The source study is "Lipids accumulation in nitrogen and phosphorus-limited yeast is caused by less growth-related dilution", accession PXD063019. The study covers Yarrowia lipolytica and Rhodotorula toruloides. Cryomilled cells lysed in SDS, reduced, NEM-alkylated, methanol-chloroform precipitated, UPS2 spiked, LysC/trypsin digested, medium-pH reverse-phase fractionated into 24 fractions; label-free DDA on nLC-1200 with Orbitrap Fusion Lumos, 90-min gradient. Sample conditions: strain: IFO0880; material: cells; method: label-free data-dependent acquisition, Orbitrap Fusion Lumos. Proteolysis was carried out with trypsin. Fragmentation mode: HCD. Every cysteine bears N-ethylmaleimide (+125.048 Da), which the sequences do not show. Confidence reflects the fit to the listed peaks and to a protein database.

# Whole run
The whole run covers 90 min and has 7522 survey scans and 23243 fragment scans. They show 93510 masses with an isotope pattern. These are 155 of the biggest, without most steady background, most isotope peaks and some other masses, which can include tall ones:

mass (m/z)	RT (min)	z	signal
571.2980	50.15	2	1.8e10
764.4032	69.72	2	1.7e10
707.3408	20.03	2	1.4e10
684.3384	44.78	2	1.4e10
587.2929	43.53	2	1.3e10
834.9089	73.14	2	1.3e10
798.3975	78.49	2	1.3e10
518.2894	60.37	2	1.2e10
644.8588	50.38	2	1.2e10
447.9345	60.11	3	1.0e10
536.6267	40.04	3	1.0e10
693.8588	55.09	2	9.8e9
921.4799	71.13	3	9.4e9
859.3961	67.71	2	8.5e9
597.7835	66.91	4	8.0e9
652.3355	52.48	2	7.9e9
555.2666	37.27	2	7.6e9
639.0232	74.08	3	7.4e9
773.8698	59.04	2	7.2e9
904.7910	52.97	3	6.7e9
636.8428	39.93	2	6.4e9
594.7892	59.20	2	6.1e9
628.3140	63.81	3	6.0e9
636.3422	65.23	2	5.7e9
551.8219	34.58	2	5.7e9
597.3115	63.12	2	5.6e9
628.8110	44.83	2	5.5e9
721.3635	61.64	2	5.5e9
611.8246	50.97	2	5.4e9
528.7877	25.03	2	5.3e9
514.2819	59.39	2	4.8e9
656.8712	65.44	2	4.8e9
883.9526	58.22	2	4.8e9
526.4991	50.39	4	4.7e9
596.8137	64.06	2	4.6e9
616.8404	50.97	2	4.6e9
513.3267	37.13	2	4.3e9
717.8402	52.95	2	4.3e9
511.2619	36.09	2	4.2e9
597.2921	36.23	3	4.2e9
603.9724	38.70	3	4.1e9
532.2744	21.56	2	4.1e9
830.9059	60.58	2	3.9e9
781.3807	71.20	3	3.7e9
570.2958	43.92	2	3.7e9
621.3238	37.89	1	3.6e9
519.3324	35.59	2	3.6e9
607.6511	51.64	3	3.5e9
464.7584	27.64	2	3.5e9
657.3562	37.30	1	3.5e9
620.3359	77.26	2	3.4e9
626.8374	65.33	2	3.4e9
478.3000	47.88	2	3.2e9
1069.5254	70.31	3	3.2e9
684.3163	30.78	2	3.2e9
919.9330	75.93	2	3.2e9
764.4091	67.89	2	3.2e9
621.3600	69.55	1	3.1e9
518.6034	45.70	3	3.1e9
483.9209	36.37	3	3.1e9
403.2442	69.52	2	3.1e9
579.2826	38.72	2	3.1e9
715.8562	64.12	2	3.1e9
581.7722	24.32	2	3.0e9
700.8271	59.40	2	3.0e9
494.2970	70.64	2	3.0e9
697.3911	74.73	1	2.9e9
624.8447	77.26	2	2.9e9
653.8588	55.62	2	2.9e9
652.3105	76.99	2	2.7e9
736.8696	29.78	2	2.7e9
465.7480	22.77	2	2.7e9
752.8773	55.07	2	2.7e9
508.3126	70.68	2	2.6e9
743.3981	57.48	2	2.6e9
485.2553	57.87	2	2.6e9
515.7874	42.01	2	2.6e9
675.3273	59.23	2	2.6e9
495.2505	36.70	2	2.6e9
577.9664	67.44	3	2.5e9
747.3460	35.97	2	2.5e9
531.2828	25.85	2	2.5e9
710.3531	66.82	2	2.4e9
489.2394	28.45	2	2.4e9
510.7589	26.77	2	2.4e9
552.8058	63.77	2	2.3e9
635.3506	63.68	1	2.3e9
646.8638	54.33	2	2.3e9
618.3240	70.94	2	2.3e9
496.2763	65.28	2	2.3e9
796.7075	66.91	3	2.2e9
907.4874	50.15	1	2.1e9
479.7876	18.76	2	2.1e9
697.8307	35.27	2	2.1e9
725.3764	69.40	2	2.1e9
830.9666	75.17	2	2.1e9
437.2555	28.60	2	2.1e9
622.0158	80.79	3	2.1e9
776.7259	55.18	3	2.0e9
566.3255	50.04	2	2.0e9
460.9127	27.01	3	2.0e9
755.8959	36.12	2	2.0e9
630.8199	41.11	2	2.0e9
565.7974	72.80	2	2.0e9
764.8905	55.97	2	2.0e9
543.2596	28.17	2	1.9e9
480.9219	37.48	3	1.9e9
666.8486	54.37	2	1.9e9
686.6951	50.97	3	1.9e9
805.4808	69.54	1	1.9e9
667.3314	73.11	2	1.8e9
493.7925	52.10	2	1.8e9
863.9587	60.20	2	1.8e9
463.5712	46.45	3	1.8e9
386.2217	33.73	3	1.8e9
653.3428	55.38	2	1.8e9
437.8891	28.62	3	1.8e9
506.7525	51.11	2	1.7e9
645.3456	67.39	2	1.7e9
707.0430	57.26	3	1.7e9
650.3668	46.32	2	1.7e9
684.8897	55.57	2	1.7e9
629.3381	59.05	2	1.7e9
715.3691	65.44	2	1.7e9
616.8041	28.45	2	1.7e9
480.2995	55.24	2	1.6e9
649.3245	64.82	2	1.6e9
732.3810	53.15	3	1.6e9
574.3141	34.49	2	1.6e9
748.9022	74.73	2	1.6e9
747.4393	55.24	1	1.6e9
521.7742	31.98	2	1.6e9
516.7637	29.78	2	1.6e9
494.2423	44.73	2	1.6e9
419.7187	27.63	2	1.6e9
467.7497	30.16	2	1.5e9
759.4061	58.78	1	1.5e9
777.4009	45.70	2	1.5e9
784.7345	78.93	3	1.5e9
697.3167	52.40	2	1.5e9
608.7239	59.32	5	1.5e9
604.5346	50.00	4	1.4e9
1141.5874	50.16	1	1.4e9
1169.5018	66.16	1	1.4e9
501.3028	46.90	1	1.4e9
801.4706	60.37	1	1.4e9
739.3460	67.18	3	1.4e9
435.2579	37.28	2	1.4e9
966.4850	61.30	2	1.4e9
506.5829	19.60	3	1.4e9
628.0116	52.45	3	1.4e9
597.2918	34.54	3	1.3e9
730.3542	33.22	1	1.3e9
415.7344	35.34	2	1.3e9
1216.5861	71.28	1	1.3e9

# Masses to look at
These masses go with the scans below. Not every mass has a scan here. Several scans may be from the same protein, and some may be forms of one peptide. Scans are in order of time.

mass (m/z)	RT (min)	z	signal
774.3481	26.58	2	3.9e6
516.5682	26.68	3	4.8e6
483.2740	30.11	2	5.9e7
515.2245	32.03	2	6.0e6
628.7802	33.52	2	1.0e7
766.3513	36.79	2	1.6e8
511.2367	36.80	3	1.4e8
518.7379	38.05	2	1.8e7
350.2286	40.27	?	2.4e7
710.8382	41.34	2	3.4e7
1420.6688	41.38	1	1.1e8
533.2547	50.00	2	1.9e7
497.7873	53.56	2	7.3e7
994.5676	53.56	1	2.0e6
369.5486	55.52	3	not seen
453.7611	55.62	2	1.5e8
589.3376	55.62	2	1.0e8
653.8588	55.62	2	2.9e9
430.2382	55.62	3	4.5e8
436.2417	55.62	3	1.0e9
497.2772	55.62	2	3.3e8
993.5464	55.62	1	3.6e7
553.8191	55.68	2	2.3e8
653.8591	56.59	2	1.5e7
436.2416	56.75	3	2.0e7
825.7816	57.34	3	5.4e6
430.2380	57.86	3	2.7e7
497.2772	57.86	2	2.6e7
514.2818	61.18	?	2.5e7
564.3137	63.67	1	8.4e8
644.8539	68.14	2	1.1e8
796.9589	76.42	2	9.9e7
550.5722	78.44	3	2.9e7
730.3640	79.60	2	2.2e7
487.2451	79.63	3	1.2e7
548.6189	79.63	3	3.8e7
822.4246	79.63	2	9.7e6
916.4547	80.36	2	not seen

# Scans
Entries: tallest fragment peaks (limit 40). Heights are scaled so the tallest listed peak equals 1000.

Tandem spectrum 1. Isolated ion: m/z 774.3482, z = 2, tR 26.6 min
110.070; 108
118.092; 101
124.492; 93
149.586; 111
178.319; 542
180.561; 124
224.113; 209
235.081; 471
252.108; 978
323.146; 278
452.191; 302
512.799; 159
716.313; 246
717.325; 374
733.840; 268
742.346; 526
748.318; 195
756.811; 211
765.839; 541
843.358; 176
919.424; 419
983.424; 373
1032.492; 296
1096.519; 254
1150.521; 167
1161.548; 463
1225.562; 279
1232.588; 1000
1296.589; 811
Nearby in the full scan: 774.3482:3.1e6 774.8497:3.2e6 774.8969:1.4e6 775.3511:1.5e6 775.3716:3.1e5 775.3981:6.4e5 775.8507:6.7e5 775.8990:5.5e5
Top candidate: NHAEIM[Oxidation]QEEFQR
Estimated confidence: 90%
Ions assigned: Imm-H = 110.070; a2 = 224.113; b2-17 = 235.081; b2 = 252.108; b3 = 323.146; b4 = 452.191; y11(2+) = 717.325; p-64(2+) = 742.346; p-17(2+) = 765.839; y7-64 = 919.424; y7 = 983.424; y8 = 1096.519; y9-64 = 1161.548; y9 = 1225.562; y10-64 = 1232.588; y10 = 1296.589

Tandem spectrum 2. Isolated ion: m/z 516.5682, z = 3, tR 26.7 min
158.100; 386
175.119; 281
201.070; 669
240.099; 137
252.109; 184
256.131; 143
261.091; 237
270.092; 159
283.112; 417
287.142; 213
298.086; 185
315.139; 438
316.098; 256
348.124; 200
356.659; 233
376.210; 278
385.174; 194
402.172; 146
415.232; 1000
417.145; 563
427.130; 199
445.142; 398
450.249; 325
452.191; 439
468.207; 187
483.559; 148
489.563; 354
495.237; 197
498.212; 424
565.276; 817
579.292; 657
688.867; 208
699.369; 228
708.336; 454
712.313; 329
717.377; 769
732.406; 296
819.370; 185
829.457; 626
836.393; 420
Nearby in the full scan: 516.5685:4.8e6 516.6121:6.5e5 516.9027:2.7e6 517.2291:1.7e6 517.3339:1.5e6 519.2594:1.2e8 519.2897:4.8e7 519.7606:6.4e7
Top candidate: NHAEIM[Oxidation]QEEFQR
Estimated confidence: 99%
Ions assigned: y1 = 175.119; b2 = 252.109; b6(2+) = 356.659; y3 = 450.249; b4 = 452.191; p-64(3+) = 495.237; b5 = 565.276; y4 = 579.292; y5 = 708.336; b6 = 712.313; y6-17 = 819.370; y6 = 836.393

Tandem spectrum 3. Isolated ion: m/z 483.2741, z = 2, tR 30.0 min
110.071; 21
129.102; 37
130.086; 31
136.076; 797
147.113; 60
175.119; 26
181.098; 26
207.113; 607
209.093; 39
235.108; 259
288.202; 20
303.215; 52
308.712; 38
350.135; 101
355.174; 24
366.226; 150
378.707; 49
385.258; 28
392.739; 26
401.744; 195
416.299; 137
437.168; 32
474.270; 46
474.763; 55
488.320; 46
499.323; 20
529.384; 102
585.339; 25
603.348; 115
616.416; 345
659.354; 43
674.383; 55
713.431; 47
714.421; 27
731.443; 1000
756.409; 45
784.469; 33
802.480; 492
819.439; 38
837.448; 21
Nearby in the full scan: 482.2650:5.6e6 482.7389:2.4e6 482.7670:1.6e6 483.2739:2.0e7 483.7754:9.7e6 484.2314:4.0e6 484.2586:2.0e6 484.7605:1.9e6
Top candidate: YADSLLRK
Estimated confidence: 98%
Ions assigned: y1-18 = 129.102; y1-17 = 130.086; Imm-Y = 136.076; y1 = 147.113; a2 = 207.113; b2 = 235.108; y2 = 303.215; y5(2+) = 308.712; b3 = 350.135; y6(2+) = 366.226; y7-18(2+) = 392.739; y7(2+) = 401.744; y3 = 416.299; b4 = 437.168; p-18(2+) = 474.270; p-17(2+) = 474.763; y4 = 529.384; y5 = 616.416; y6-18 = 713.431; y6-17 = 714.421; y6 = 731.443; y7-18 = 784.469; y7 = 802.480; b7 = 819.439

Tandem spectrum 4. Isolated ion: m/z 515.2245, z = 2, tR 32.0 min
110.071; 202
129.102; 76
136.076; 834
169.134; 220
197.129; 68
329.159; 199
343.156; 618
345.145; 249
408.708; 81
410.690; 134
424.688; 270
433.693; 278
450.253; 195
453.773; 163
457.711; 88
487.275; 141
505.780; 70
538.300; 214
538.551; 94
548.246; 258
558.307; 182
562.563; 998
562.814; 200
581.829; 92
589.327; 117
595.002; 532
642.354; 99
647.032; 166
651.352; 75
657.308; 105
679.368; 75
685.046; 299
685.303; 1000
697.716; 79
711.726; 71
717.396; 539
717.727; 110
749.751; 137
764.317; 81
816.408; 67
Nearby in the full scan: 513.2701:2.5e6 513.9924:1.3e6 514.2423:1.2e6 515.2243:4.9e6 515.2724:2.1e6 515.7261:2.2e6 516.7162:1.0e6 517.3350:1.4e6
Top candidate: DRFEHYY
Estimated confidence: 80%
Ions assigned: Imm-H = 110.071; Imm-Y = 136.076; b5(2+) = 343.156; y2 = 345.145; b6(2+) = 424.688; y6(2+) = 457.711; b4 = 548.246; a5 = 657.308; b5 = 685.303

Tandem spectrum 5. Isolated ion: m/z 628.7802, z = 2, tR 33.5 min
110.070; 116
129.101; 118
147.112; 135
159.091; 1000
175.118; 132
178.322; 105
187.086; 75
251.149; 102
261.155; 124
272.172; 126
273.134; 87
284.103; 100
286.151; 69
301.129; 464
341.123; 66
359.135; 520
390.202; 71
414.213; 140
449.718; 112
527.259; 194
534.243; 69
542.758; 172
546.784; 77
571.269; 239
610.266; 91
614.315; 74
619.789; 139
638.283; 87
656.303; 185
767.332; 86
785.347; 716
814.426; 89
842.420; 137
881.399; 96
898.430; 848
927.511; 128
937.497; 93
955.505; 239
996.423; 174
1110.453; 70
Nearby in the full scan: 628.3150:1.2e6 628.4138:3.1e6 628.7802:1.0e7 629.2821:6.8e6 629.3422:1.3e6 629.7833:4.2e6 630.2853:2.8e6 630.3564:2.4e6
Top candidate: N[Deamidated]GWLEEHENK
Estimated confidence: 99%
Ions assigned: Imm-H = 110.070; y1-18 = 129.101; y1 = 147.112; Imm-W = 159.091; y2 = 261.155; b3-18 = 341.123; b3 = 359.135; y3 = 390.202; y7(2+) = 449.718; y4 = 527.259; y8-17(2+) = 534.243; y8(2+) = 542.758; y9(2+) = 571.269; y5 = 656.303; y6-18 = 767.332; y6 = 785.347; y7-17 = 881.399; y7 = 898.430; b9 = 1110.453

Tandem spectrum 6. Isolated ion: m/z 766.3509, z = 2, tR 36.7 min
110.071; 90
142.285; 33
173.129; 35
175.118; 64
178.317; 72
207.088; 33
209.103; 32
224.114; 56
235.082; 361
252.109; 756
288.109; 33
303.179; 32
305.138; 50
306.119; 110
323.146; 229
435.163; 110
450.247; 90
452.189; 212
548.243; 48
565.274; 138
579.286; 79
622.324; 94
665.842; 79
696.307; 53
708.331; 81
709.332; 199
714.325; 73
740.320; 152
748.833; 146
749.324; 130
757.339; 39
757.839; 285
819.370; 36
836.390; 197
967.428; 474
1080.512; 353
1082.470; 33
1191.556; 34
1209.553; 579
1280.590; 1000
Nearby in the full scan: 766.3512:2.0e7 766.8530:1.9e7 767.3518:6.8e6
Relative to scan 1, this peptide measures about 15.99 Da lighter. Recurring here: scan 1's b2, b3 and b4. Moved by the same mass, divided by the ion's charge: scan 1's y7 to 967.428, y8 to 1080.512, y9 to 1209.553, y10 to 1280.590, y11(2+) to 709.332.
Top candidate: NHAEIMQEEFQR
Estimated confidence: 99%
Ions assigned: Imm-H = 110.071; y1 = 175.118; int. HA = 209.103; a2 = 224.114; b2-17 = 235.082; b2 = 252.109; y2 = 303.179; b3-18 = 305.138; b3-17 = 306.119; b3 = 323.146; b4-17 = 435.163; y3 = 450.247; b4 = 452.189; b5-17 = 548.243; b5 = 565.274; y4 = 579.286; b6 = 696.307; y5 = 708.331; y11(2+) = 709.332; p-18(2+) = 757.339; p-17(2+) = 757.839; y6-17 = 819.370; y6 = 836.390; y7 = 967.428; y8 = 1080.512; b9 = 1082.470; y9-18 = 1191.556; y9 = 1209.553; y10 = 1280.590

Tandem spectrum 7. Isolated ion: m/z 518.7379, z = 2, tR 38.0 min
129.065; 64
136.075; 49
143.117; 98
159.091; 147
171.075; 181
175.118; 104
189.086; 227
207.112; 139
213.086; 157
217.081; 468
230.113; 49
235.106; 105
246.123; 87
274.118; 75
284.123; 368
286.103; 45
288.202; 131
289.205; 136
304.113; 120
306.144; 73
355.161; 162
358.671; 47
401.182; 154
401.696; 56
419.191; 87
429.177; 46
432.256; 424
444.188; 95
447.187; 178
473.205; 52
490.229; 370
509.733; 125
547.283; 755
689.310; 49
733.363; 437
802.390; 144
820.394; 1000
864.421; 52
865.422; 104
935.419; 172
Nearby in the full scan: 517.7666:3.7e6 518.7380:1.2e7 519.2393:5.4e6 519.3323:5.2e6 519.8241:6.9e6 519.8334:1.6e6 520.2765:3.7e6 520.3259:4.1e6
Top candidate: TDSWDGSLR
Estimated confidence: 99%
Ions assigned: Imm-W = 159.091; y1 = 175.118; a2 = 189.086; b2 = 217.081; int. SW-28 = 246.123; int. SW = 274.118; b3-18 = 286.103; y2 = 288.202; b3 = 304.113; y6-17(2+) = 358.671; y7-18(2+) = 401.696; y4 = 432.256; p-18(2+) = 509.733; y5 = 547.283; y6 = 733.363; y7-18 = 802.390; y7 = 820.394; y8 = 935.419

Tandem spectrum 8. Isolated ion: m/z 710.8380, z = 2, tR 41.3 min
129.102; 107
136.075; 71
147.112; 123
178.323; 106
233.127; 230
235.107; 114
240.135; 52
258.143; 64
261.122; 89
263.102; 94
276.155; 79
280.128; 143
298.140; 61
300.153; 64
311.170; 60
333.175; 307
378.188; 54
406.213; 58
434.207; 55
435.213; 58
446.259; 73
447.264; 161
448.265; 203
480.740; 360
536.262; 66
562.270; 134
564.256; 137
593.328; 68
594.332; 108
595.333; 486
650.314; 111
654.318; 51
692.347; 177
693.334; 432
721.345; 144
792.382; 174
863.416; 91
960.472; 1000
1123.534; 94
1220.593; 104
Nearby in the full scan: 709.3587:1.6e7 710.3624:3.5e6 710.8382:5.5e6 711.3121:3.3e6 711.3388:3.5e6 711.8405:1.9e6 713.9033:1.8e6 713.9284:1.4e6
Top candidate: [Acetyl]-ASPYPAAAAESSTR
Estimated confidence: 99%
Ions assigned: Imm-Y = 136.075; int. PY-28 = 233.127; int. PAA = 240.135; int. PY = 261.122; b3-18 = 280.128; b3 = 298.140; int. PAAA = 311.170; y10(2+) = 480.740; y11(2+) = 562.270; y6 = 650.314; y13(2+) = 654.318; y7 = 721.345; y8 = 792.382; y9 = 863.416; y10 = 960.472; y11 = 1123.534; y12 = 1220.593

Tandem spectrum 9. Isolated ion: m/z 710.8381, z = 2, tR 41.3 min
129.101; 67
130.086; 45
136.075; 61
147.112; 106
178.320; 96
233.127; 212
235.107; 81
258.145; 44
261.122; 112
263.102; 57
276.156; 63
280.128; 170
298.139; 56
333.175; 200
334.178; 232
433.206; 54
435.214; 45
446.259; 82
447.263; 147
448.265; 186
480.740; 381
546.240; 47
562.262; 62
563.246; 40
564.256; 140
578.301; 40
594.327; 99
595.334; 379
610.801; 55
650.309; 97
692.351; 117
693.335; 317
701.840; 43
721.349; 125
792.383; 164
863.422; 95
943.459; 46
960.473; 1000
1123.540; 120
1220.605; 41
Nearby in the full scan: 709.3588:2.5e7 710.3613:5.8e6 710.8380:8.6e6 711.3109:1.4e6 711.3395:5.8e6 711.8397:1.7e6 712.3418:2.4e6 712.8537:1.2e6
The same precursor as scan 8 and at about the same time. Shared peaks include that scan's b3, y6, y7, y8, y9, y10, y10(2+) and y11.
Top candidate: [Acetyl]-ASPYPAAAAESSTR
Estimated confidence: 99%
Ions assigned: Imm-Y = 136.075; int. PY-28 = 233.127; int. PY = 261.122; b3-18 = 280.128; b3 = 298.139; y4-17 = 433.206; y10(2+) = 480.740; y12(2+) = 610.801; y6 = 650.309; p-18(2+) = 701.840; y7 = 721.349; y8 = 792.383; y9 = 863.422; y10-17 = 943.459; y10 = 960.473; y11 = 1123.540

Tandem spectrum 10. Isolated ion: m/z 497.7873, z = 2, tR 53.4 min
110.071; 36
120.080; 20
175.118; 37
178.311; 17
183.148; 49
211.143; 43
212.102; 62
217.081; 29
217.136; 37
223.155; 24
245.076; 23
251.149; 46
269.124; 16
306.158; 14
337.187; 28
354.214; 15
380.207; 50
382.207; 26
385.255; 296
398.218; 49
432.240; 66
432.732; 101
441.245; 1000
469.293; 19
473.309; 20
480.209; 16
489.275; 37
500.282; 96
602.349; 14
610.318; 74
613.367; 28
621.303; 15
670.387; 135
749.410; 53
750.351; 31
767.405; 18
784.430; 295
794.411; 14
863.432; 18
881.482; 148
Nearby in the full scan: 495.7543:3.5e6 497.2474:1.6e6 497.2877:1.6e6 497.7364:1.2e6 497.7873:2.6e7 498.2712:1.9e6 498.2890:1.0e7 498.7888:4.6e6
Top candidate: IPNGLDPLR
Estimated confidence: 99%
Ions assigned: y1 = 175.118; a2 = 183.148; b2 = 211.143; int. PN = 212.102; int. PNG = 269.124; a4 = 354.214; b4 = 382.207; y3 = 385.255; y8-18(2+) = 432.240; y8-17(2+) = 432.732; y8(2+) = 441.245; p-17(2+) = 489.275; y4 = 500.282; b6 = 610.318; y5 = 613.367; y6 = 670.387; y7-17 = 767.405; y7 = 784.430; y8 = 881.482

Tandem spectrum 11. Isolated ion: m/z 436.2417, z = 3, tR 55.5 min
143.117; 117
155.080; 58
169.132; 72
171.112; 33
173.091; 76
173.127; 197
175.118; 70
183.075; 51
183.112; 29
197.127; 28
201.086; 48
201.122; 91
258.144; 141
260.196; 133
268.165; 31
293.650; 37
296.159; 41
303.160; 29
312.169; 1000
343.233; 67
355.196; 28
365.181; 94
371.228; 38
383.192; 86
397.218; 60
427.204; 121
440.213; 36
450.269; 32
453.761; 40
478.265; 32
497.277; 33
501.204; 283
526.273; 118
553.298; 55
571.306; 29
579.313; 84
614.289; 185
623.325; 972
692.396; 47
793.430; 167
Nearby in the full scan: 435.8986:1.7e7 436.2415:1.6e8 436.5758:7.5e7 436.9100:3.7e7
Top candidate: EALSIGIPVDHR
Estimated confidence: 99%
Ions assigned: int. IG-28 = 143.117; int. PV-28 = 169.132; int. IG = 171.112; a2 = 173.091; int. LS-28 = 173.127; y1 = 175.118; b2-18 = 183.075; int. LS-18 = 183.112; int. PV = 197.127; b2 = 201.086; int. LS = 201.122; int. SIG = 258.144; int. GIP = 268.165; b3-18 = 296.159; y5-18(2+) = 303.160; y5(2+) = 312.169; int. LSIG = 371.228; b4-18 = 383.192; y7(2+) = 397.218; y3 = 427.204; y8(2+) = 453.761; y9(2+) = 497.277; y4 = 526.273; b6-18 = 553.298; b6 = 571.306; y5 = 623.325; y7 = 793.430

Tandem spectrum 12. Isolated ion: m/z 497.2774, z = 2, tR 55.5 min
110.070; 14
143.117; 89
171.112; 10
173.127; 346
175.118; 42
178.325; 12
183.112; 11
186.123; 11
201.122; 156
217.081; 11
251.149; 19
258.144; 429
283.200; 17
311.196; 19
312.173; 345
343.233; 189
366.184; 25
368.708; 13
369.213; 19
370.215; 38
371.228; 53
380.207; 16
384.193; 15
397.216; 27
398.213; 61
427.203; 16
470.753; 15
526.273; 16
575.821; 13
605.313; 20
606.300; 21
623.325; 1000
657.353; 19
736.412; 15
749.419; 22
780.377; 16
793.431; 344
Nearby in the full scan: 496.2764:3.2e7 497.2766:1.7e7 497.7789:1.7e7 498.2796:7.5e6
Against scan 11, the neutral mass is about 313.16 Da lighter. The two peak together, so the shorter may have broken off the longer in the ion source. The peaks in common include that scan's y1, y3, y4, y5, y7 and y7(2+). Moved by the same mass: scan 11's b6 to 258.144 (b3 here).
Top candidate: SIGIPVDHR
Estimated confidence: 99%
Ions assigned: Imm-H = 110.070; int. IG-28 = 143.117; int. IG = 171.112; a2 = 173.127; y1 = 175.118; b2-18 = 183.112; b2 = 201.122; b3 = 258.144; y2 = 312.173; a4 = 343.233; y6(2+) = 368.708; b4 = 371.228; y7(2+) = 397.216; y3 = 427.203; y4 = 526.273; y5-18 = 605.313; y5-17 = 606.300; y5 = 623.325; y6 = 736.412; y7 = 793.431

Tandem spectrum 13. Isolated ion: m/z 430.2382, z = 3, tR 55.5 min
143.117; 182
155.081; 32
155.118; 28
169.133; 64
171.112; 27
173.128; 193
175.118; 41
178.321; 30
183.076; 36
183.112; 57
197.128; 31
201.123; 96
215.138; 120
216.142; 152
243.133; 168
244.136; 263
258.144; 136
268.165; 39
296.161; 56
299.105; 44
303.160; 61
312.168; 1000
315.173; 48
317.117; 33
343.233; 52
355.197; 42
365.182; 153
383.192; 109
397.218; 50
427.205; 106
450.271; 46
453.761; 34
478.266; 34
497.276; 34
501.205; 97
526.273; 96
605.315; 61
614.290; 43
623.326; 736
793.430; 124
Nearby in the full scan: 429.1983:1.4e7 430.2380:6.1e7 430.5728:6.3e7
Relative to scan 11, this peptide measures about 18.01 Da lighter. The peaks in common include that scan's y3, y4, y5, y5(2+), y7, y7(2+), y8(2+) and y9(2+). Moved by the same mass: that scan's b2 to 183.076.
Top candidate: [Glu->pyro-Glu]-EALSIGIPVDHR
Estimated confidence: 75%
Ions assigned: int. IG-28 = 143.117; a2 = 155.081; int. PV-28 = 169.133; int. IG = 171.112; int. LS-28 = 173.128; y1 = 175.118; b2 = 183.076; int. LS-18 = 183.112; int. PV = 197.128; int. LS = 201.123; int. SIG = 258.144; a3 = 268.165; b3 = 296.161; y5-18(2+) = 303.160; y5(2+) = 312.168; a4 = 355.197; b4-18 = 365.182; b4 = 383.192; y7(2+) = 397.218; y3 = 427.205; y8(2+) = 453.761; b5-18 = 478.266; y9(2+) = 497.276; y4 = 526.273; y5-18 = 605.315; y5 = 623.326; y7 = 793.430

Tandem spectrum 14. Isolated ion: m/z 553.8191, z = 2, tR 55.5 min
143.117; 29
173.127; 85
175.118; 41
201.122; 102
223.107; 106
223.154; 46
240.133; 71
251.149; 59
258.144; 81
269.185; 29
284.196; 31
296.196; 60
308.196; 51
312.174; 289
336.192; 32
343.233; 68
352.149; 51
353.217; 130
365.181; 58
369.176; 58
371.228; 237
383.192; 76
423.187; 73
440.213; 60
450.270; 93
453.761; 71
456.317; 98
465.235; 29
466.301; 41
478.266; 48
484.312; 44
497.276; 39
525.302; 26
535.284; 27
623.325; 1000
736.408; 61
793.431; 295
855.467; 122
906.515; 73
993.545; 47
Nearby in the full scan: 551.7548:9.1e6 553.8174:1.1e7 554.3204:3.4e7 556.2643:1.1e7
Compared with scan 12, this peptide measures about 113.08 Da heavier. Shared peaks include scan 12's y1, y2, y5, y6 and y7. Moved by the same mass, divided by the ion's charge: scan 12's b3 to 371.228 (b4 here), b4 to 484.312 (b5 here), y7(2+) to 453.761 (y8(2+) here).
Top candidate: LSIGIPVDHR
Estimated confidence: 99%
Ions assigned: a2 = 173.127; y1 = 175.118; b2 = 201.122; int. SIG-18 = 240.133; int. SIG = 258.144; int. IGI = 284.196; b3-18 = 296.196; y2 = 312.174; a4 = 343.233; b4-18 = 353.217; b4 = 371.228; y8(2+) = 453.761; a5 = 456.317; b5-18 = 466.301; b5 = 484.312; y9(2+) = 497.276; y5 = 623.325; y6 = 736.408; y7 = 793.431; y8 = 906.515; y9 = 993.545

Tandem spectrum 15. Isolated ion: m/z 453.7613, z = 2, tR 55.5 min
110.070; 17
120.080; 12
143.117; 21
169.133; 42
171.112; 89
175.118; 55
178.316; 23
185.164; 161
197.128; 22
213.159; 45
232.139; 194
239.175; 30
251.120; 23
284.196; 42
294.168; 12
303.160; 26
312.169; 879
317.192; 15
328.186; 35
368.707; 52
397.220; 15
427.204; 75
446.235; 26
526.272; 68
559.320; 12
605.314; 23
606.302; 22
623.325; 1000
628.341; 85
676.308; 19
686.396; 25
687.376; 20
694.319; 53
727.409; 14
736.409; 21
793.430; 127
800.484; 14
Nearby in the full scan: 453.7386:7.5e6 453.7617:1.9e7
Compared with scan 12, the neutral mass is about 87.03 Da lighter. The two peak together, so the shorter may have broken off the longer in the ion source. Recurring here: scan 12's y1, y3, y4, y5, y6, y6(2+), y7 and y7(2+). Shifted by that mass: scan 12's b3 to 171.112 (b2 here), b4 to 284.196 (b3 here).
Top candidate: IGIPVDHR
Estimated confidence: 99%
Ions assigned: Imm-H = 110.070; a2 = 143.117; int. PV-28 = 169.133; b2 = 171.112; y1 = 175.118; int. PV = 197.128; b3 = 284.196; y2-18 = 294.168; y5-18(2+) = 303.160; y5(2+) = 312.169; y6(2+) = 368.707; y7(2+) = 397.220; y3 = 427.204; y4 = 526.272; y5-18 = 605.314; y5-17 = 606.302; y5 = 623.325; y6 = 736.409; y7 = 793.430

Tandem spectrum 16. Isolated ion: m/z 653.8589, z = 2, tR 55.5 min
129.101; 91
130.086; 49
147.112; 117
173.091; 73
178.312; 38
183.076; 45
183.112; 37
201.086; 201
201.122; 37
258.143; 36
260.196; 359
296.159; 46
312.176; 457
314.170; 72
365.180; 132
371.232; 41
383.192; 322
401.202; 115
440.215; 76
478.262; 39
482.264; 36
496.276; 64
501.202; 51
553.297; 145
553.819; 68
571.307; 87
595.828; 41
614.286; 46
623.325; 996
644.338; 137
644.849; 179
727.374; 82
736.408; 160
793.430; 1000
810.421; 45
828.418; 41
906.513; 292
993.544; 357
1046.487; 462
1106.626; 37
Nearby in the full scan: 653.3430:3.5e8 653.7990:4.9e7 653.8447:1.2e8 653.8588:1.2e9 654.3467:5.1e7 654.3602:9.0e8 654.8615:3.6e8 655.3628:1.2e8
Same neutral mass as scan 11, in a different charge state and at about the same time. Shared peaks include scan 11's b2, b6, y5 and y7.
Top candidate: EALSIGIPVDHR
Estimated confidence: 99%
Ions assigned: a2 = 173.091; b2-18 = 183.076; int. LS-18 = 183.112; b2 = 201.086; int. LS = 201.122; int. SIG = 258.143; b3-18 = 296.159; y2 = 312.176; b3 = 314.170; b4-18 = 383.192; b4 = 401.202; b5-18 = 496.276; b6-18 = 553.297; y10(2+) = 553.819; b6 = 571.307; y5 = 623.325; p-18(2+) = 644.849; y6 = 736.408; y7 = 793.430; y8 = 906.513; y9 = 993.544; y10 = 1106.626

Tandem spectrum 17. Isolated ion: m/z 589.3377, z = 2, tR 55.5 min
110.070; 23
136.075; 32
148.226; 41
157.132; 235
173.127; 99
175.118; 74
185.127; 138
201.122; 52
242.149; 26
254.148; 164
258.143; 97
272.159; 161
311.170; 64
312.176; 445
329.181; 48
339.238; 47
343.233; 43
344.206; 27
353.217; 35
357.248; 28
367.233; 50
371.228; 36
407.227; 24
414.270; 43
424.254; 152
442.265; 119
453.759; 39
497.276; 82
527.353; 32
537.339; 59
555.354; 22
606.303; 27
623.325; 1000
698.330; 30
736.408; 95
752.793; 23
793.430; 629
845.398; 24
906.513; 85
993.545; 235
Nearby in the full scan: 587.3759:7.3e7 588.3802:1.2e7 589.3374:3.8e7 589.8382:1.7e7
Against scan 14, the neutral mass is about 71.04 Da heavier. The peaks in common include scan 14's y2, y5, y6, y7, y8, y8(2+), y9 and y9(2+). Moved by the same mass: that scan's b2 to 272.159 (b3 here), b4 to 442.265 (b5 here), b5 to 555.354 (b6 here).
Top candidate: ALSIGIPVDHR
Estimated confidence: 99%
Ions assigned: Imm-H = 110.070; a2 = 157.132; int. LS-28 = 173.127; y1 = 175.118; b2 = 185.127; int. LS = 201.122; b3-18 = 254.148; int. SIG = 258.143; b3 = 272.159; y2 = 312.176; b4-18 = 367.233; int. LSIG = 371.228; a5 = 414.270; b5-18 = 424.254; b5 = 442.265; y8(2+) = 453.759; y9(2+) = 497.276; a6 = 527.353; b6-18 = 537.339; b6 = 555.354; y5-17 = 606.303; y5 = 623.325; y6 = 736.408; y7 = 793.430; y8 = 906.513; y9 = 993.545

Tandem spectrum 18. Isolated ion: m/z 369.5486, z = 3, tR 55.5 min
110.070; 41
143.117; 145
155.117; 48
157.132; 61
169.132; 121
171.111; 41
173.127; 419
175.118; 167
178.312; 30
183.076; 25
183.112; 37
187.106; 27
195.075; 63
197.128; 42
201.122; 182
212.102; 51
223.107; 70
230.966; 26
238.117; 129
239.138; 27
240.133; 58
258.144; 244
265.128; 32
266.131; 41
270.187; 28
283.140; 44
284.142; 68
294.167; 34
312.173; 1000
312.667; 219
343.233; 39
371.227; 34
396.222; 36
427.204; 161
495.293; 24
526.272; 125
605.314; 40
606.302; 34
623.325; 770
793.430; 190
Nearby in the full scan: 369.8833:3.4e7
The same neutral mass as scan 14, at another charge and at about the same time. Shared peaks include scan 14's b2, b4, y1, y2, y5 and y7.
Top candidate: LSIGIPVDHR
Estimated confidence: 99%
Ions assigned: Imm-H = 110.070; int. IG-28 = 143.117; int. PV-28 = 169.132; int. IG = 171.111; a2 = 173.127; y1 = 175.118; b2-18 = 183.112; int. PV = 197.128; b2 = 201.122; int. SIG-18 = 240.133; int. SIG = 258.144; y2-18 = 294.167; y2 = 312.173; a4 = 343.233; b4 = 371.227; y3 = 427.204; y4 = 526.272; y5-18 = 605.314; y5-17 = 606.302; y5 = 623.325; y7 = 793.430

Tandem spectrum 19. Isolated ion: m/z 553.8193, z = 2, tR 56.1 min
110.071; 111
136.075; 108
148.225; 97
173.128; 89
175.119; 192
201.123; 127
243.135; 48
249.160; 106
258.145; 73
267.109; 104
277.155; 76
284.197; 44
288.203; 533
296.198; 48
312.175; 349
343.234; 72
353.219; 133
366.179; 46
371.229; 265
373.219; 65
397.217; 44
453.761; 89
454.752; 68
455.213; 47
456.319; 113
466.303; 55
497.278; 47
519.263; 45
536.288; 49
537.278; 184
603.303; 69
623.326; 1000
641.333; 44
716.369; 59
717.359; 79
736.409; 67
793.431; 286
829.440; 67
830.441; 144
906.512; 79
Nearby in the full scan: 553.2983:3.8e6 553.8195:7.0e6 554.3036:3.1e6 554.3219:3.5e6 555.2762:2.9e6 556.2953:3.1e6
The same neutral mass as scan 18, in a different charge state. The peaks in common include that scan's b2, b4, y1, y2, y5 and y7.
Top candidate: LSIGIPVDHR
Estimated confidence: 99%
Ions assigned: Imm-H = 110.071; a2 = 173.128; y1 = 175.119; b2 = 201.123; int. SIG = 258.145; int. IGI = 284.197; b3-18 = 296.198; y2 = 312.175; a4 = 343.234; b4-18 = 353.219; b4 = 371.229; y7(2+) = 397.217; y8(2+) = 453.761; b5-18 = 466.303; y9(2+) = 497.278; y5 = 623.326; y6 = 736.409; y7 = 793.431; y8 = 906.512

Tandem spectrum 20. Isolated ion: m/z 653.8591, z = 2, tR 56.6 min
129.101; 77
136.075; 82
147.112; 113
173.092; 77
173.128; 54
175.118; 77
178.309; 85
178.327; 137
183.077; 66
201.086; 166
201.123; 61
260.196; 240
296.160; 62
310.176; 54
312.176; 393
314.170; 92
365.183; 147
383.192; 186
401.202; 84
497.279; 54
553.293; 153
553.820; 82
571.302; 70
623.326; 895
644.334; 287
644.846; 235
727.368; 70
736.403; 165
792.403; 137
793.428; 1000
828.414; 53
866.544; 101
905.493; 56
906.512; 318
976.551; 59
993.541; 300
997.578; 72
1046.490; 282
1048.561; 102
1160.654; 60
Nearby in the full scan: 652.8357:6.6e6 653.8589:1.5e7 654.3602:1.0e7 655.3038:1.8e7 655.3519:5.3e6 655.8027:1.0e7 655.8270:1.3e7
The same neutral mass as scan 11, at another charge. Recurring here: scan 11's b2, b6, y1, y5, y7 and y9(2+).
Top candidate: EALSIGIPVDHR
Estimated confidence: 99%
Ions assigned: a2 = 173.092; int. LS-28 = 173.128; y1 = 175.118; b2-18 = 183.077; b2 = 201.086; int. LS = 201.123; b3-18 = 296.160; y2 = 312.176; b3 = 314.170; b4-18 = 383.192; b4 = 401.202; y9(2+) = 497.279; b6-18 = 553.293; y10(2+) = 553.820; b6 = 571.302; y5 = 623.326; p-18(2+) = 644.846; y6 = 736.403; y7 = 793.428; y8 = 906.512; y9 = 993.541

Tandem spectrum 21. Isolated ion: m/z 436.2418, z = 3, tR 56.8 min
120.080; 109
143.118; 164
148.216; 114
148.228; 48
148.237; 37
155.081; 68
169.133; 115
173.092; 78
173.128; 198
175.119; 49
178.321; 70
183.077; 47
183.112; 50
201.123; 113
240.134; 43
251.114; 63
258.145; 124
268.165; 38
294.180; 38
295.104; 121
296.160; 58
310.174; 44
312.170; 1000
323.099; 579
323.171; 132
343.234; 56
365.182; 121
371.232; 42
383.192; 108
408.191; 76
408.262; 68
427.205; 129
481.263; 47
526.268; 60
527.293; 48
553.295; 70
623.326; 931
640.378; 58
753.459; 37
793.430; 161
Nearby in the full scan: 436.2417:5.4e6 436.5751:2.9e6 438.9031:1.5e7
Same neutral mass as scan 20, in a different charge state and at about the same time. Shared peaks include that scan's y1, y5 and y7.
Top candidate: EALSIGIPVDHR
Estimated confidence: 90%
Ions assigned: a2 = 173.092; int. LS-28 = 173.128; y1 = 175.119; b2-18 = 183.077; int. LS-18 = 183.112; int. LS = 201.123; int. SIG-18 = 240.134; int. SIG = 258.145; int. GIP = 268.165; b3-18 = 296.160; y5(2+) = 312.170; int. LSIG = 371.232; b4-18 = 383.192; y3 = 427.205; y4 = 526.268; b6-18 = 553.295; y5 = 623.326; y7 = 793.430

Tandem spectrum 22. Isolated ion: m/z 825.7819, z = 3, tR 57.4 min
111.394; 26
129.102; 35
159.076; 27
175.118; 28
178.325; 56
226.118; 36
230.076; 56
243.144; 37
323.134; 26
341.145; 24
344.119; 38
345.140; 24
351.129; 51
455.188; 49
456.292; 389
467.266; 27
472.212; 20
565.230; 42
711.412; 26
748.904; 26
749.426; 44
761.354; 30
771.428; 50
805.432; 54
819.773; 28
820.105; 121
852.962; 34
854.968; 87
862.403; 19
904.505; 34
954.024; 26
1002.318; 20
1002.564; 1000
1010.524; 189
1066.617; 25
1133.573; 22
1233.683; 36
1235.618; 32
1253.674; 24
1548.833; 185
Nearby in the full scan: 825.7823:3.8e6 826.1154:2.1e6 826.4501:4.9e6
Top candidate: NDNKPVVVIAATNRPDSLDPALR
Estimated confidence: 99%
Ions assigned: y1 = 175.118; b2 = 230.076; int. NK = 243.144; b3 = 344.119; b4-17 = 455.188; y4 = 456.292; b4 = 472.212; y20(3+) = 711.412; y14(2+) = 748.904; y21(3+) = 749.426; y7 = 771.428; y15(2+) = 805.432; p-18(3+) = 819.773; p-17(3+) = 820.105; b16(2+) = 852.962; y16(2+) = 854.968; y17(2+) = 904.505; y18(2+) = 954.024; y19(2+) = 1002.564; b19(2+) = 1010.524; y20(2+) = 1066.617; y11 = 1253.674

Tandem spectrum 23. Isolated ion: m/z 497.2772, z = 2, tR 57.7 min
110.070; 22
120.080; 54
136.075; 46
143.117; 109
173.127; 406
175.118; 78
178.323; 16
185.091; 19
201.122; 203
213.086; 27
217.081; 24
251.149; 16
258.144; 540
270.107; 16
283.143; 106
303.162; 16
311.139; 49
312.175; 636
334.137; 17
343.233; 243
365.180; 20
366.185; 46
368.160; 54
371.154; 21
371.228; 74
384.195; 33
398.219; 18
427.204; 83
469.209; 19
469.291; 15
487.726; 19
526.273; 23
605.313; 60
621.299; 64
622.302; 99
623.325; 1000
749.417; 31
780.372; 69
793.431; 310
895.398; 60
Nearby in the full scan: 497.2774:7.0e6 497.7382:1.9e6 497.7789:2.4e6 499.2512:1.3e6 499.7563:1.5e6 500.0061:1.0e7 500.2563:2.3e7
Same precursor as scan 12, but 2 min later. Recurring here: that scan's b3, b4, y1, y2, y3, y4, y5 and y7.
Top candidate: SIGIPVDHR
Estimated confidence: 99%
Ions assigned: Imm-H = 110.070; a2 = 173.127; y1 = 175.118; b2 = 201.122; b3 = 258.144; y5-18(2+) = 303.162; y2 = 312.175; a4 = 343.233; b4 = 371.228; y3 = 427.204; y4 = 526.273; y5-18 = 605.313; y5 = 623.325; y7 = 793.431

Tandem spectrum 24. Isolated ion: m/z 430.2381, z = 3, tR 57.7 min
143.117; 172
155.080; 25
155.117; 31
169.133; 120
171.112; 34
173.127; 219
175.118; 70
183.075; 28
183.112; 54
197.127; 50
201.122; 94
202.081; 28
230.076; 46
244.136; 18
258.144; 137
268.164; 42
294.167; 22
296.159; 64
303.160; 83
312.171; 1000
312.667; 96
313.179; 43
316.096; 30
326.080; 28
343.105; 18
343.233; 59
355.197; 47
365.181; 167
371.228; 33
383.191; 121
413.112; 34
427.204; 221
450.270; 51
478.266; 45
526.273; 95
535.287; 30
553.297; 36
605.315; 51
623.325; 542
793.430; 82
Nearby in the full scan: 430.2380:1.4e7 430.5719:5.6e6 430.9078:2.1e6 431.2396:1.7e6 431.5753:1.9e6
Against scan 16, this peptide measures about 18.01 Da lighter. Shared peaks include that scan's y5 and y7. Moved by the same mass: scan 16's b2 to 183.075, b3 to 296.159, b4 to 383.191, b6 to 553.297.
Top candidate: [Glu->pyro-Glu]-EALSIGIPVDHR
Estimated confidence: 75%
Ions assigned: int. IG-28 = 143.117; a2 = 155.080; int. PV-28 = 169.133; int. IG = 171.112; int. LS-28 = 173.127; y1 = 175.118; b2 = 183.075; int. LS-18 = 183.112; int. PV = 197.127; int. LS = 201.122; int. SIG = 258.144; a3 = 268.164; y2-18 = 294.167; b3 = 296.159; y5-18(2+) = 303.160; a4 = 355.197; b4-18 = 365.181; int. LSIG = 371.228; b4 = 383.191; y3 = 427.204; b5-18 = 478.266; y4 = 526.273; b6-18 = 535.287; b6 = 553.297; y5-18 = 605.315; y5 = 623.325; y7 = 793.430

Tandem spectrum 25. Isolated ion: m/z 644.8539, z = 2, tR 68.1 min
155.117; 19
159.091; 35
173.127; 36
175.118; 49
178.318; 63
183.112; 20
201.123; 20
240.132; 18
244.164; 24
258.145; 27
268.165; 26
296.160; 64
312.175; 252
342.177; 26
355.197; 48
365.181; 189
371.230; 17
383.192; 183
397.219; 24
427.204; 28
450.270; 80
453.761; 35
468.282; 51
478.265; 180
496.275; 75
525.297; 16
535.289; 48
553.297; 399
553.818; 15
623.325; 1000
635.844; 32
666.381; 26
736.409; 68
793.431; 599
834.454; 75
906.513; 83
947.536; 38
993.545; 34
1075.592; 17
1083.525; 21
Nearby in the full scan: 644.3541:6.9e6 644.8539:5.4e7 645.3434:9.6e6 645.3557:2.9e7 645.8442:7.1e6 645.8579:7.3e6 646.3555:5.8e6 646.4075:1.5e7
Against scan 16, this peptide measures about 18.01 Da lighter. Shared peaks include that scan's y2, y5, y6, y7, y8, y9 and y10(2+). Shifted by that mass: that scan's b3 to 296.160, b4 to 383.192, b6 to 553.297.
Top candidate: [Glu->pyro-Glu]-EALSIGIPVDHR
Estimated confidence: 75%
Ions assigned: int. LS-28 = 173.127; y1 = 175.118; int. LS-18 = 183.112; int. LS = 201.123; int. SIG-18 = 240.132; int. SIG = 258.145; a3 = 268.165; b3 = 296.160; y2 = 312.175; a4 = 355.197; b4-18 = 365.181; int. LSIG = 371.230; b4 = 383.192; y7(2+) = 397.219; y3 = 427.204; y8(2+) = 453.761; a5 = 468.282; b5-18 = 478.265; b5 = 496.275; b6-18 = 535.289; b6 = 553.297; y10(2+) = 553.818; y5 = 623.325; p-18(2+) = 635.844; b7 = 666.381; y6 = 736.409; y7 = 793.431; y8 = 906.513; y9 = 993.545

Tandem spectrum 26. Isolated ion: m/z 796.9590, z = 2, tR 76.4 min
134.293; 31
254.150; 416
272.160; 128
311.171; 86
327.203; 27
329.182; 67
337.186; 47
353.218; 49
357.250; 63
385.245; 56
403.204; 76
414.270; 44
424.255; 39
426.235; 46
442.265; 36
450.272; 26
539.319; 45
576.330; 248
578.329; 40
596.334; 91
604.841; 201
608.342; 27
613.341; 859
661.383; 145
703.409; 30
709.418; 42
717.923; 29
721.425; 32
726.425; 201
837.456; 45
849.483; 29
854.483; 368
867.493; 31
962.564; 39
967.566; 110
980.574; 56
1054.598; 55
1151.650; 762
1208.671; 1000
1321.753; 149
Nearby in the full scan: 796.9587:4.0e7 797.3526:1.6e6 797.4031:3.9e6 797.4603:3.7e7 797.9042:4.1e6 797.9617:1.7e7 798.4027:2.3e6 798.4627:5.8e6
Top candidate: ASIIGPSIQIPIGNGR
Estimated confidence: 99%
Ions assigned: b3-18 = 254.150; b3 = 272.160; int. SIQ-18 = 311.171; int. SIQ = 329.182; a4 = 357.250; b4 = 385.245; y4 = 403.204; a5 = 414.270; b5-18 = 424.255; int. PSIQ = 426.235; b5 = 442.265; b6 = 539.319; y11(2+) = 576.330; y12(2+) = 604.841; b7-18 = 608.342; y6 = 613.341; y13(2+) = 661.383; y14(2+) = 717.923; b8-18 = 721.425; y7 = 726.425; y8-17 = 837.456; b9-18 = 849.483; y8 = 854.483; b9 = 867.493; b10-18 = 962.564; y9 = 967.566; b10 = 980.574; y10 = 1054.598; y11 = 1151.650; y12 = 1208.671; y13 = 1321.753

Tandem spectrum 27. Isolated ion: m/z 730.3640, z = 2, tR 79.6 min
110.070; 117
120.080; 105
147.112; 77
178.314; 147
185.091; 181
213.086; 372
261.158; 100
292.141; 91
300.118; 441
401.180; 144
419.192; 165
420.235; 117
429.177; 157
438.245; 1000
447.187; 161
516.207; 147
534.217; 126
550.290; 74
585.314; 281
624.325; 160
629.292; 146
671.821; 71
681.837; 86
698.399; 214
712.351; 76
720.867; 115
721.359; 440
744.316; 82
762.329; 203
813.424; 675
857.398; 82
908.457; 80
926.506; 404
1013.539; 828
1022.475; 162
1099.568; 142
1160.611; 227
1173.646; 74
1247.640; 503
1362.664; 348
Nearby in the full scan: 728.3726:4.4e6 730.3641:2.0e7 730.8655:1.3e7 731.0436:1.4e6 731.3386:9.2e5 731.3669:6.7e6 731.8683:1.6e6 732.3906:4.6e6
Top candidate: PDSFSIDLFPGHK
Estimated confidence: 99%
Ions assigned: Imm-H = 110.070; Imm-F = 120.080; y1 = 147.112; a2 = 185.091; b2 = 213.086; int. LF = 261.158; int. PGH = 292.141; b3 = 300.118; a4 = 419.192; y4-18 = 420.235; b4-18 = 429.177; y4 = 438.245; b4 = 447.187; b5-18 = 516.207; b5 = 534.217; y5 = 585.314; y11(2+) = 624.325; b6-18 = 629.292; y12(2+) = 681.837; y6 = 698.399; p-18(2+) = 721.359; b7-18 = 744.316; b7 = 762.329; y7 = 813.424; b8-18 = 857.398; y8 = 926.506; y9 = 1013.539; b9 = 1022.475; y10 = 1160.611; y11 = 1247.640; y12 = 1362.664

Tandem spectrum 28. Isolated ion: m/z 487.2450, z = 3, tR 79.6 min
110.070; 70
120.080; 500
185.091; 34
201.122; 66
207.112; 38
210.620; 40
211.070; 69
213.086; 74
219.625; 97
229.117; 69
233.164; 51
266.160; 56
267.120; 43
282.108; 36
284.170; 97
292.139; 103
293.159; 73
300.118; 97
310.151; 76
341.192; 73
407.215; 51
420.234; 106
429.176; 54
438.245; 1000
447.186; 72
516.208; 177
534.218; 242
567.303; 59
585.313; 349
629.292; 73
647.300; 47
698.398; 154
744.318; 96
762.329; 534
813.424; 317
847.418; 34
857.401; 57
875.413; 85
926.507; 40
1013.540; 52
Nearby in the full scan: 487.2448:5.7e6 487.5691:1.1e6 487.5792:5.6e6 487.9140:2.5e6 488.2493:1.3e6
Same neutral mass as scan 27, at another charge and at about the same time. The peaks in common include that scan's b5, b7, y4, y5, y6, y7, y8 and y9.
Top candidate: PDSFSIDLFPGHK
Estimated confidence: 99%
Ions assigned: Imm-H = 110.070; Imm-F = 120.080; a2 = 185.091; int. SI = 201.122; b2 = 213.086; y4(2+) = 219.625; int. ID = 229.117; y2-18 = 266.160; b3-18 = 282.108; y2 = 284.170; int. PGH = 292.139; y5(2+) = 293.159; b3 = 300.118; y3 = 341.192; y7(2+) = 407.215; y4-18 = 420.234; b4-18 = 429.176; y4 = 438.245; b4 = 447.186; b5-18 = 516.208; b5 = 534.218; y5 = 585.313; b6-18 = 629.292; b6 = 647.300; y6 = 698.398; b7-18 = 744.318; b7 = 762.329; y7 = 813.424; a8 = 847.418; b8-18 = 857.401; b8 = 875.413; y8 = 926.507; y9 = 1013.540

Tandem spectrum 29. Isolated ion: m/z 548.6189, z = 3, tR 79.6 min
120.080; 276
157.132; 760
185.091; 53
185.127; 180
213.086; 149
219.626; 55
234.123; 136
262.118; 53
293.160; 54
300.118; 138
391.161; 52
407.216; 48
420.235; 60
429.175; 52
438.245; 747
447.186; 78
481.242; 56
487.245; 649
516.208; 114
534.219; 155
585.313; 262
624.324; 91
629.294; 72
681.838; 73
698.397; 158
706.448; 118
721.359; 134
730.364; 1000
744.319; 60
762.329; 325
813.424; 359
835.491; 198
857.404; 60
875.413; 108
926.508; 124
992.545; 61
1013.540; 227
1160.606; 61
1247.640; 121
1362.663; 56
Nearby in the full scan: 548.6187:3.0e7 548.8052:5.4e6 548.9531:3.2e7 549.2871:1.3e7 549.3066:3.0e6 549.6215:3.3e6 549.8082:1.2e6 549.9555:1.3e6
Against scan 27, the neutral mass is about 184.12 Da heavier. The two peak together, so the shorter may have broken off the longer in the ion source. Recurring here: scan 27's y7, y8, y9, y10, y11, y11(2+), y12 and y12(2+).
Top candidate: AIPDSFSIDLFPGHK
Estimated confidence: 99%
Ions assigned: Imm-F = 120.080; a2 = 157.132; int. PD-28 = 185.091; b2 = 185.127; int. PD = 213.086; y4(2+) = 219.626; y5(2+) = 293.160; int. PDS = 300.118; y7(2+) = 407.216; y4-18 = 420.235; y4 = 438.245; int. PDSF = 447.186; y13(3+) = 487.245; int. PDSFS = 534.219; y5 = 585.313; y11(2+) = 624.324; y12(2+) = 681.838; y6 = 698.397; y13-18(2+) = 721.359; y13(2+) = 730.364; y7 = 813.424; y8 = 926.508; y9 = 1013.540; y10 = 1160.606; y11 = 1247.640; y12 = 1362.663

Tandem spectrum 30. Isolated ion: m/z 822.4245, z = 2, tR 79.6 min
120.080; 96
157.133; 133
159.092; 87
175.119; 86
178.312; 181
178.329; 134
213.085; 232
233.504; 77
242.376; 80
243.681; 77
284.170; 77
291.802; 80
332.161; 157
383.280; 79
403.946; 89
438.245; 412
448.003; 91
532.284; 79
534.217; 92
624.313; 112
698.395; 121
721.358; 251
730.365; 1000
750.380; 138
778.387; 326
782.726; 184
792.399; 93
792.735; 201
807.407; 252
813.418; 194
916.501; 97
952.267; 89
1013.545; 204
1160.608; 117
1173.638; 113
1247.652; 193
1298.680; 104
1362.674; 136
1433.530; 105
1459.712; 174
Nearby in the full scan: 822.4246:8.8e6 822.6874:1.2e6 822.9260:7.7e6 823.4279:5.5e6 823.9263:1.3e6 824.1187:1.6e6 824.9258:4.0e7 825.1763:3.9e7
The same neutral mass as scan 29, at another charge and at about the same time. Shared peaks include that scan's y6, y7, y9, y10, y11, y11(2+), y12 and y13(2+).
Top candidate: AIPDSFSIDLFPGHK
Estimated confidence: 99%
Ions assigned: Imm-F = 120.080; a2 = 157.133; int. PD = 213.085; y2 = 284.170; y4 = 438.245; int. PDSFS = 534.217; y11(2+) = 624.313; y6 = 698.395; y13-18(2+) = 721.358; y13(2+) = 730.365; y14-17(2+) = 778.387; y7 = 813.418; y9 = 1013.545; y10 = 1160.608; y11 = 1247.652; y12 = 1362.674; y13 = 1459.712

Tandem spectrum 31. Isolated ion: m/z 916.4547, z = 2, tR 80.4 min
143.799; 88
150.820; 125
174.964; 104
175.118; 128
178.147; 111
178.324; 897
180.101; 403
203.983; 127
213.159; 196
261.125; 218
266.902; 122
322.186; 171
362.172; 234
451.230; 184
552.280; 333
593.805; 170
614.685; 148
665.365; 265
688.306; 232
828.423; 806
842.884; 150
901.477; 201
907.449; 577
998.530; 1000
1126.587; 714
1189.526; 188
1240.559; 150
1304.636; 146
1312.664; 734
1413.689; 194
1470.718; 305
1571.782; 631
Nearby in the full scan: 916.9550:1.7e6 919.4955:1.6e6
Top candidate: LM[Oxidation]TGTWQGIYLTEFR
Estimated confidence: 99%
Ions assigned: y1 = 175.118; b2 = 261.125; y2 = 322.186; b3 = 362.172; y3 = 451.230; y4 = 552.280; y5 = 665.365; b6-18 = 688.306; y6 = 828.423; p-18(2+) = 907.449; y8 = 998.530; y9 = 1126.587; y10 = 1312.664; y12 = 1470.718; y13 = 1571.782

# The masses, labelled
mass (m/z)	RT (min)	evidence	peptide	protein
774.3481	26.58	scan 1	NHAEIM[Oxidation]QEEFQR	Cullin-1 (A0A2S9ZY05)
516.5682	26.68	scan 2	NHAEIM[Oxidation]QEEFQR	Cullin-1 (A0A2S9ZY05)
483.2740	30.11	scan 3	YADSLLRK	Cullin-1 (A0A2S9ZY05)
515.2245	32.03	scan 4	DRFEHYY (uncertain)	Cullin-1 (A0A2S9ZY05), if the peptide is right
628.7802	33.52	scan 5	N[Deamidated]GWLEEHENK	methionine--tRNA ligase (A0A0K3CBL9)
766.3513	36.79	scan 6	NHAEIMQEEFQR	Cullin-1 (A0A2S9ZY05)
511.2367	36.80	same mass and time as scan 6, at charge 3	NHAEIMQEEFQR	Cullin-1 (A0A2S9ZY05)
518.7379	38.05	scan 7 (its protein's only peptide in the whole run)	TDSWDGSLR	Proteophosphoglycan ppg4 (A0A0K3CE47) (rests on one peptide)
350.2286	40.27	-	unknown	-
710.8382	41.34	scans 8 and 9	[Acetyl]-ASPYPAAAAESSTR	methionine--tRNA ligase (A0A0K3CBL9)
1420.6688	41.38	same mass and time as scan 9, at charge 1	[Acetyl]-ASPYPAAAAESSTR	methionine--tRNA ligase (A0A0K3CBL9)
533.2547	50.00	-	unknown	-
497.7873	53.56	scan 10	IPNGLDPLR	Cullin-1 (A0A2S9ZY05)
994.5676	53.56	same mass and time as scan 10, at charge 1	IPNGLDPLR	Cullin-1 (A0A2S9ZY05)
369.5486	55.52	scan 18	LSIGIPVDHR	BY PROTMAP: gi|472587440|gb|EMS24939.1| 60S ribosomal protein l13 [Rhodosporidium toruloides NP11] (A0A0K3CAL3)
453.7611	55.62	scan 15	IGIPVDHR	BY PROTMAP: gi|472587440|gb|EMS24939.1| 60S ribosomal protein l13 [Rhodosporidium toruloides NP11] (A0A0K3CAL3)
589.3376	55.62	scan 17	ALSIGIPVDHR	BY PROTMAP: gi|472587440|gb|EMS24939.1| 60S ribosomal protein l13 [Rhodosporidium toruloides NP11] (A0A0K3CAL3)
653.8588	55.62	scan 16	EALSIGIPVDHR	BY PROTMAP: gi|472587440|gb|EMS24939.1| 60S ribosomal protein l13 [Rhodosporidium toruloides NP11] (A0A0K3CAL3)
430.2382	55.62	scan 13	[Glu->pyro-Glu]-EALSIGIPVDHR (uncertain)	BY PROTMAP: gi|472587440|gb|EMS24939.1| 60S ribosomal protein l13 [Rhodosporidium toruloides NP11] (A0A0K3CAL3), if the peptide is right
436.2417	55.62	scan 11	EALSIGIPVDHR	BY PROTMAP: gi|472587440|gb|EMS24939.1| 60S ribosomal protein l13 [Rhodosporidium toruloides NP11] (A0A0K3CAL3)
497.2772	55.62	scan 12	SIGIPVDHR	BY PROTMAP: gi|472587440|gb|EMS24939.1| 60S ribosomal protein l13 [Rhodosporidium toruloides NP11] (A0A0K3CAL3)
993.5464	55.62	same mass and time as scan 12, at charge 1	SIGIPVDHR	BY PROTMAP: gi|472587440|gb|EMS24939.1| 60S ribosomal protein l13 [Rhodosporidium toruloides NP11] (A0A0K3CAL3)
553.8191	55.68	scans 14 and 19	LSIGIPVDHR	BY PROTMAP: gi|472587440|gb|EMS24939.1| 60S ribosomal protein l13 [Rhodosporidium toruloides NP11] (A0A0K3CAL3)
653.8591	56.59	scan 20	EALSIGIPVDHR	BY PROTMAP: gi|472587440|gb|EMS24939.1| 60S ribosomal protein l13 [Rhodosporidium toruloides NP11] (A0A0K3CAL3)
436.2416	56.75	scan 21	EALSIGIPVDHR	BY PROTMAP: gi|472587440|gb|EMS24939.1| 60S ribosomal protein l13 [Rhodosporidium toruloides NP11] (A0A0K3CAL3)
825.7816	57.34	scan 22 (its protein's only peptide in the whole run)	NDNKPVVVIAATNRPDSLDPALR	RHTO0S02e10418g1_1 (A0A061ANZ6) (rests on one peptide)
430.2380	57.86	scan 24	[Glu->pyro-Glu]-EALSIGIPVDHR (uncertain)	BY PROTMAP: gi|472587440|gb|EMS24939.1| 60S ribosomal protein l13 [Rhodosporidium toruloides NP11] (A0A0K3CAL3), if the peptide is right
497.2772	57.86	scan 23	SIGIPVDHR	BY PROTMAP: gi|472587440|gb|EMS24939.1| 60S ribosomal protein l13 [Rhodosporidium toruloides NP11] (A0A0K3CAL3)
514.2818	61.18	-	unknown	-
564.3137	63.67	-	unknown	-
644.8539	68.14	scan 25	[Glu->pyro-Glu]-EALSIGIPVDHR (uncertain)	BY PROTMAP: gi|472587440|gb|EMS24939.1| 60S ribosomal protein l13 [Rhodosporidium toruloides NP11] (A0A0K3CAL3), if the peptide is right
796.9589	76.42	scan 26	ASIIGPSIQIPIGNGR	RHTO0S03e03268g1_1 (A0A061ALR7)
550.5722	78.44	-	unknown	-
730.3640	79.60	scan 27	PDSFSIDLFPGHK	methionine--tRNA ligase (A0A0K3CBL9)
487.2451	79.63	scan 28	PDSFSIDLFPGHK	methionine--tRNA ligase (A0A0K3CBL9)
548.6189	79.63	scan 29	AIPDSFSIDLFPGHK	methionine--tRNA ligase (A0A0K3CBL9)
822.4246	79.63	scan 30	AIPDSFSIDLFPGHK	methionine--tRNA ligase (A0A0K3CBL9)
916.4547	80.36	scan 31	LM[Oxidation]TGTWQGIYLTEFR	RHTO0S03e03268g1_1 (A0A061ALR7)

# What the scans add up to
- Scans 1, 2, 3, 6 and 10: 3 peptides of Cullin-1 (AAT19DRAFT_10797, A0A2S9ZY05). These scans cover residues 298-309, 329-337 and 441-448 of its 809 residues. Scan 4 may belong here too.
- Scans 5, 8, 9, 27, 28, 29 and 30: 4 peptides of methionine--tRNA ligase (FGENESH: predicted gene_3.344, A0A0K3CBL9). These scans cover residues 2-15, 153-162 and 572-586 of its 710 residues.
- Scans 11, 12, 14, 15, 16, 17, 18, 19, 20, 21 and 23: 5 peptides of BY PROTMAP: gi|472587440|gb|EMS24939.1| 60S ribosomal protein l13 [Rhodosporidium toruloides NP11] (FGENESH: predicted gene_2.717, A0A0K3CAL3). These scans cover residues 95-106 of its 217 residues. Scans 13, 24 and 25 may belong here too.
- Scans 26 and 31: 2 peptides of RHTO0S03e03268g1_1 (RHTO0S_03e03268g, A0A061ALR7). These scans cover residues 103-133 of its 146 residues.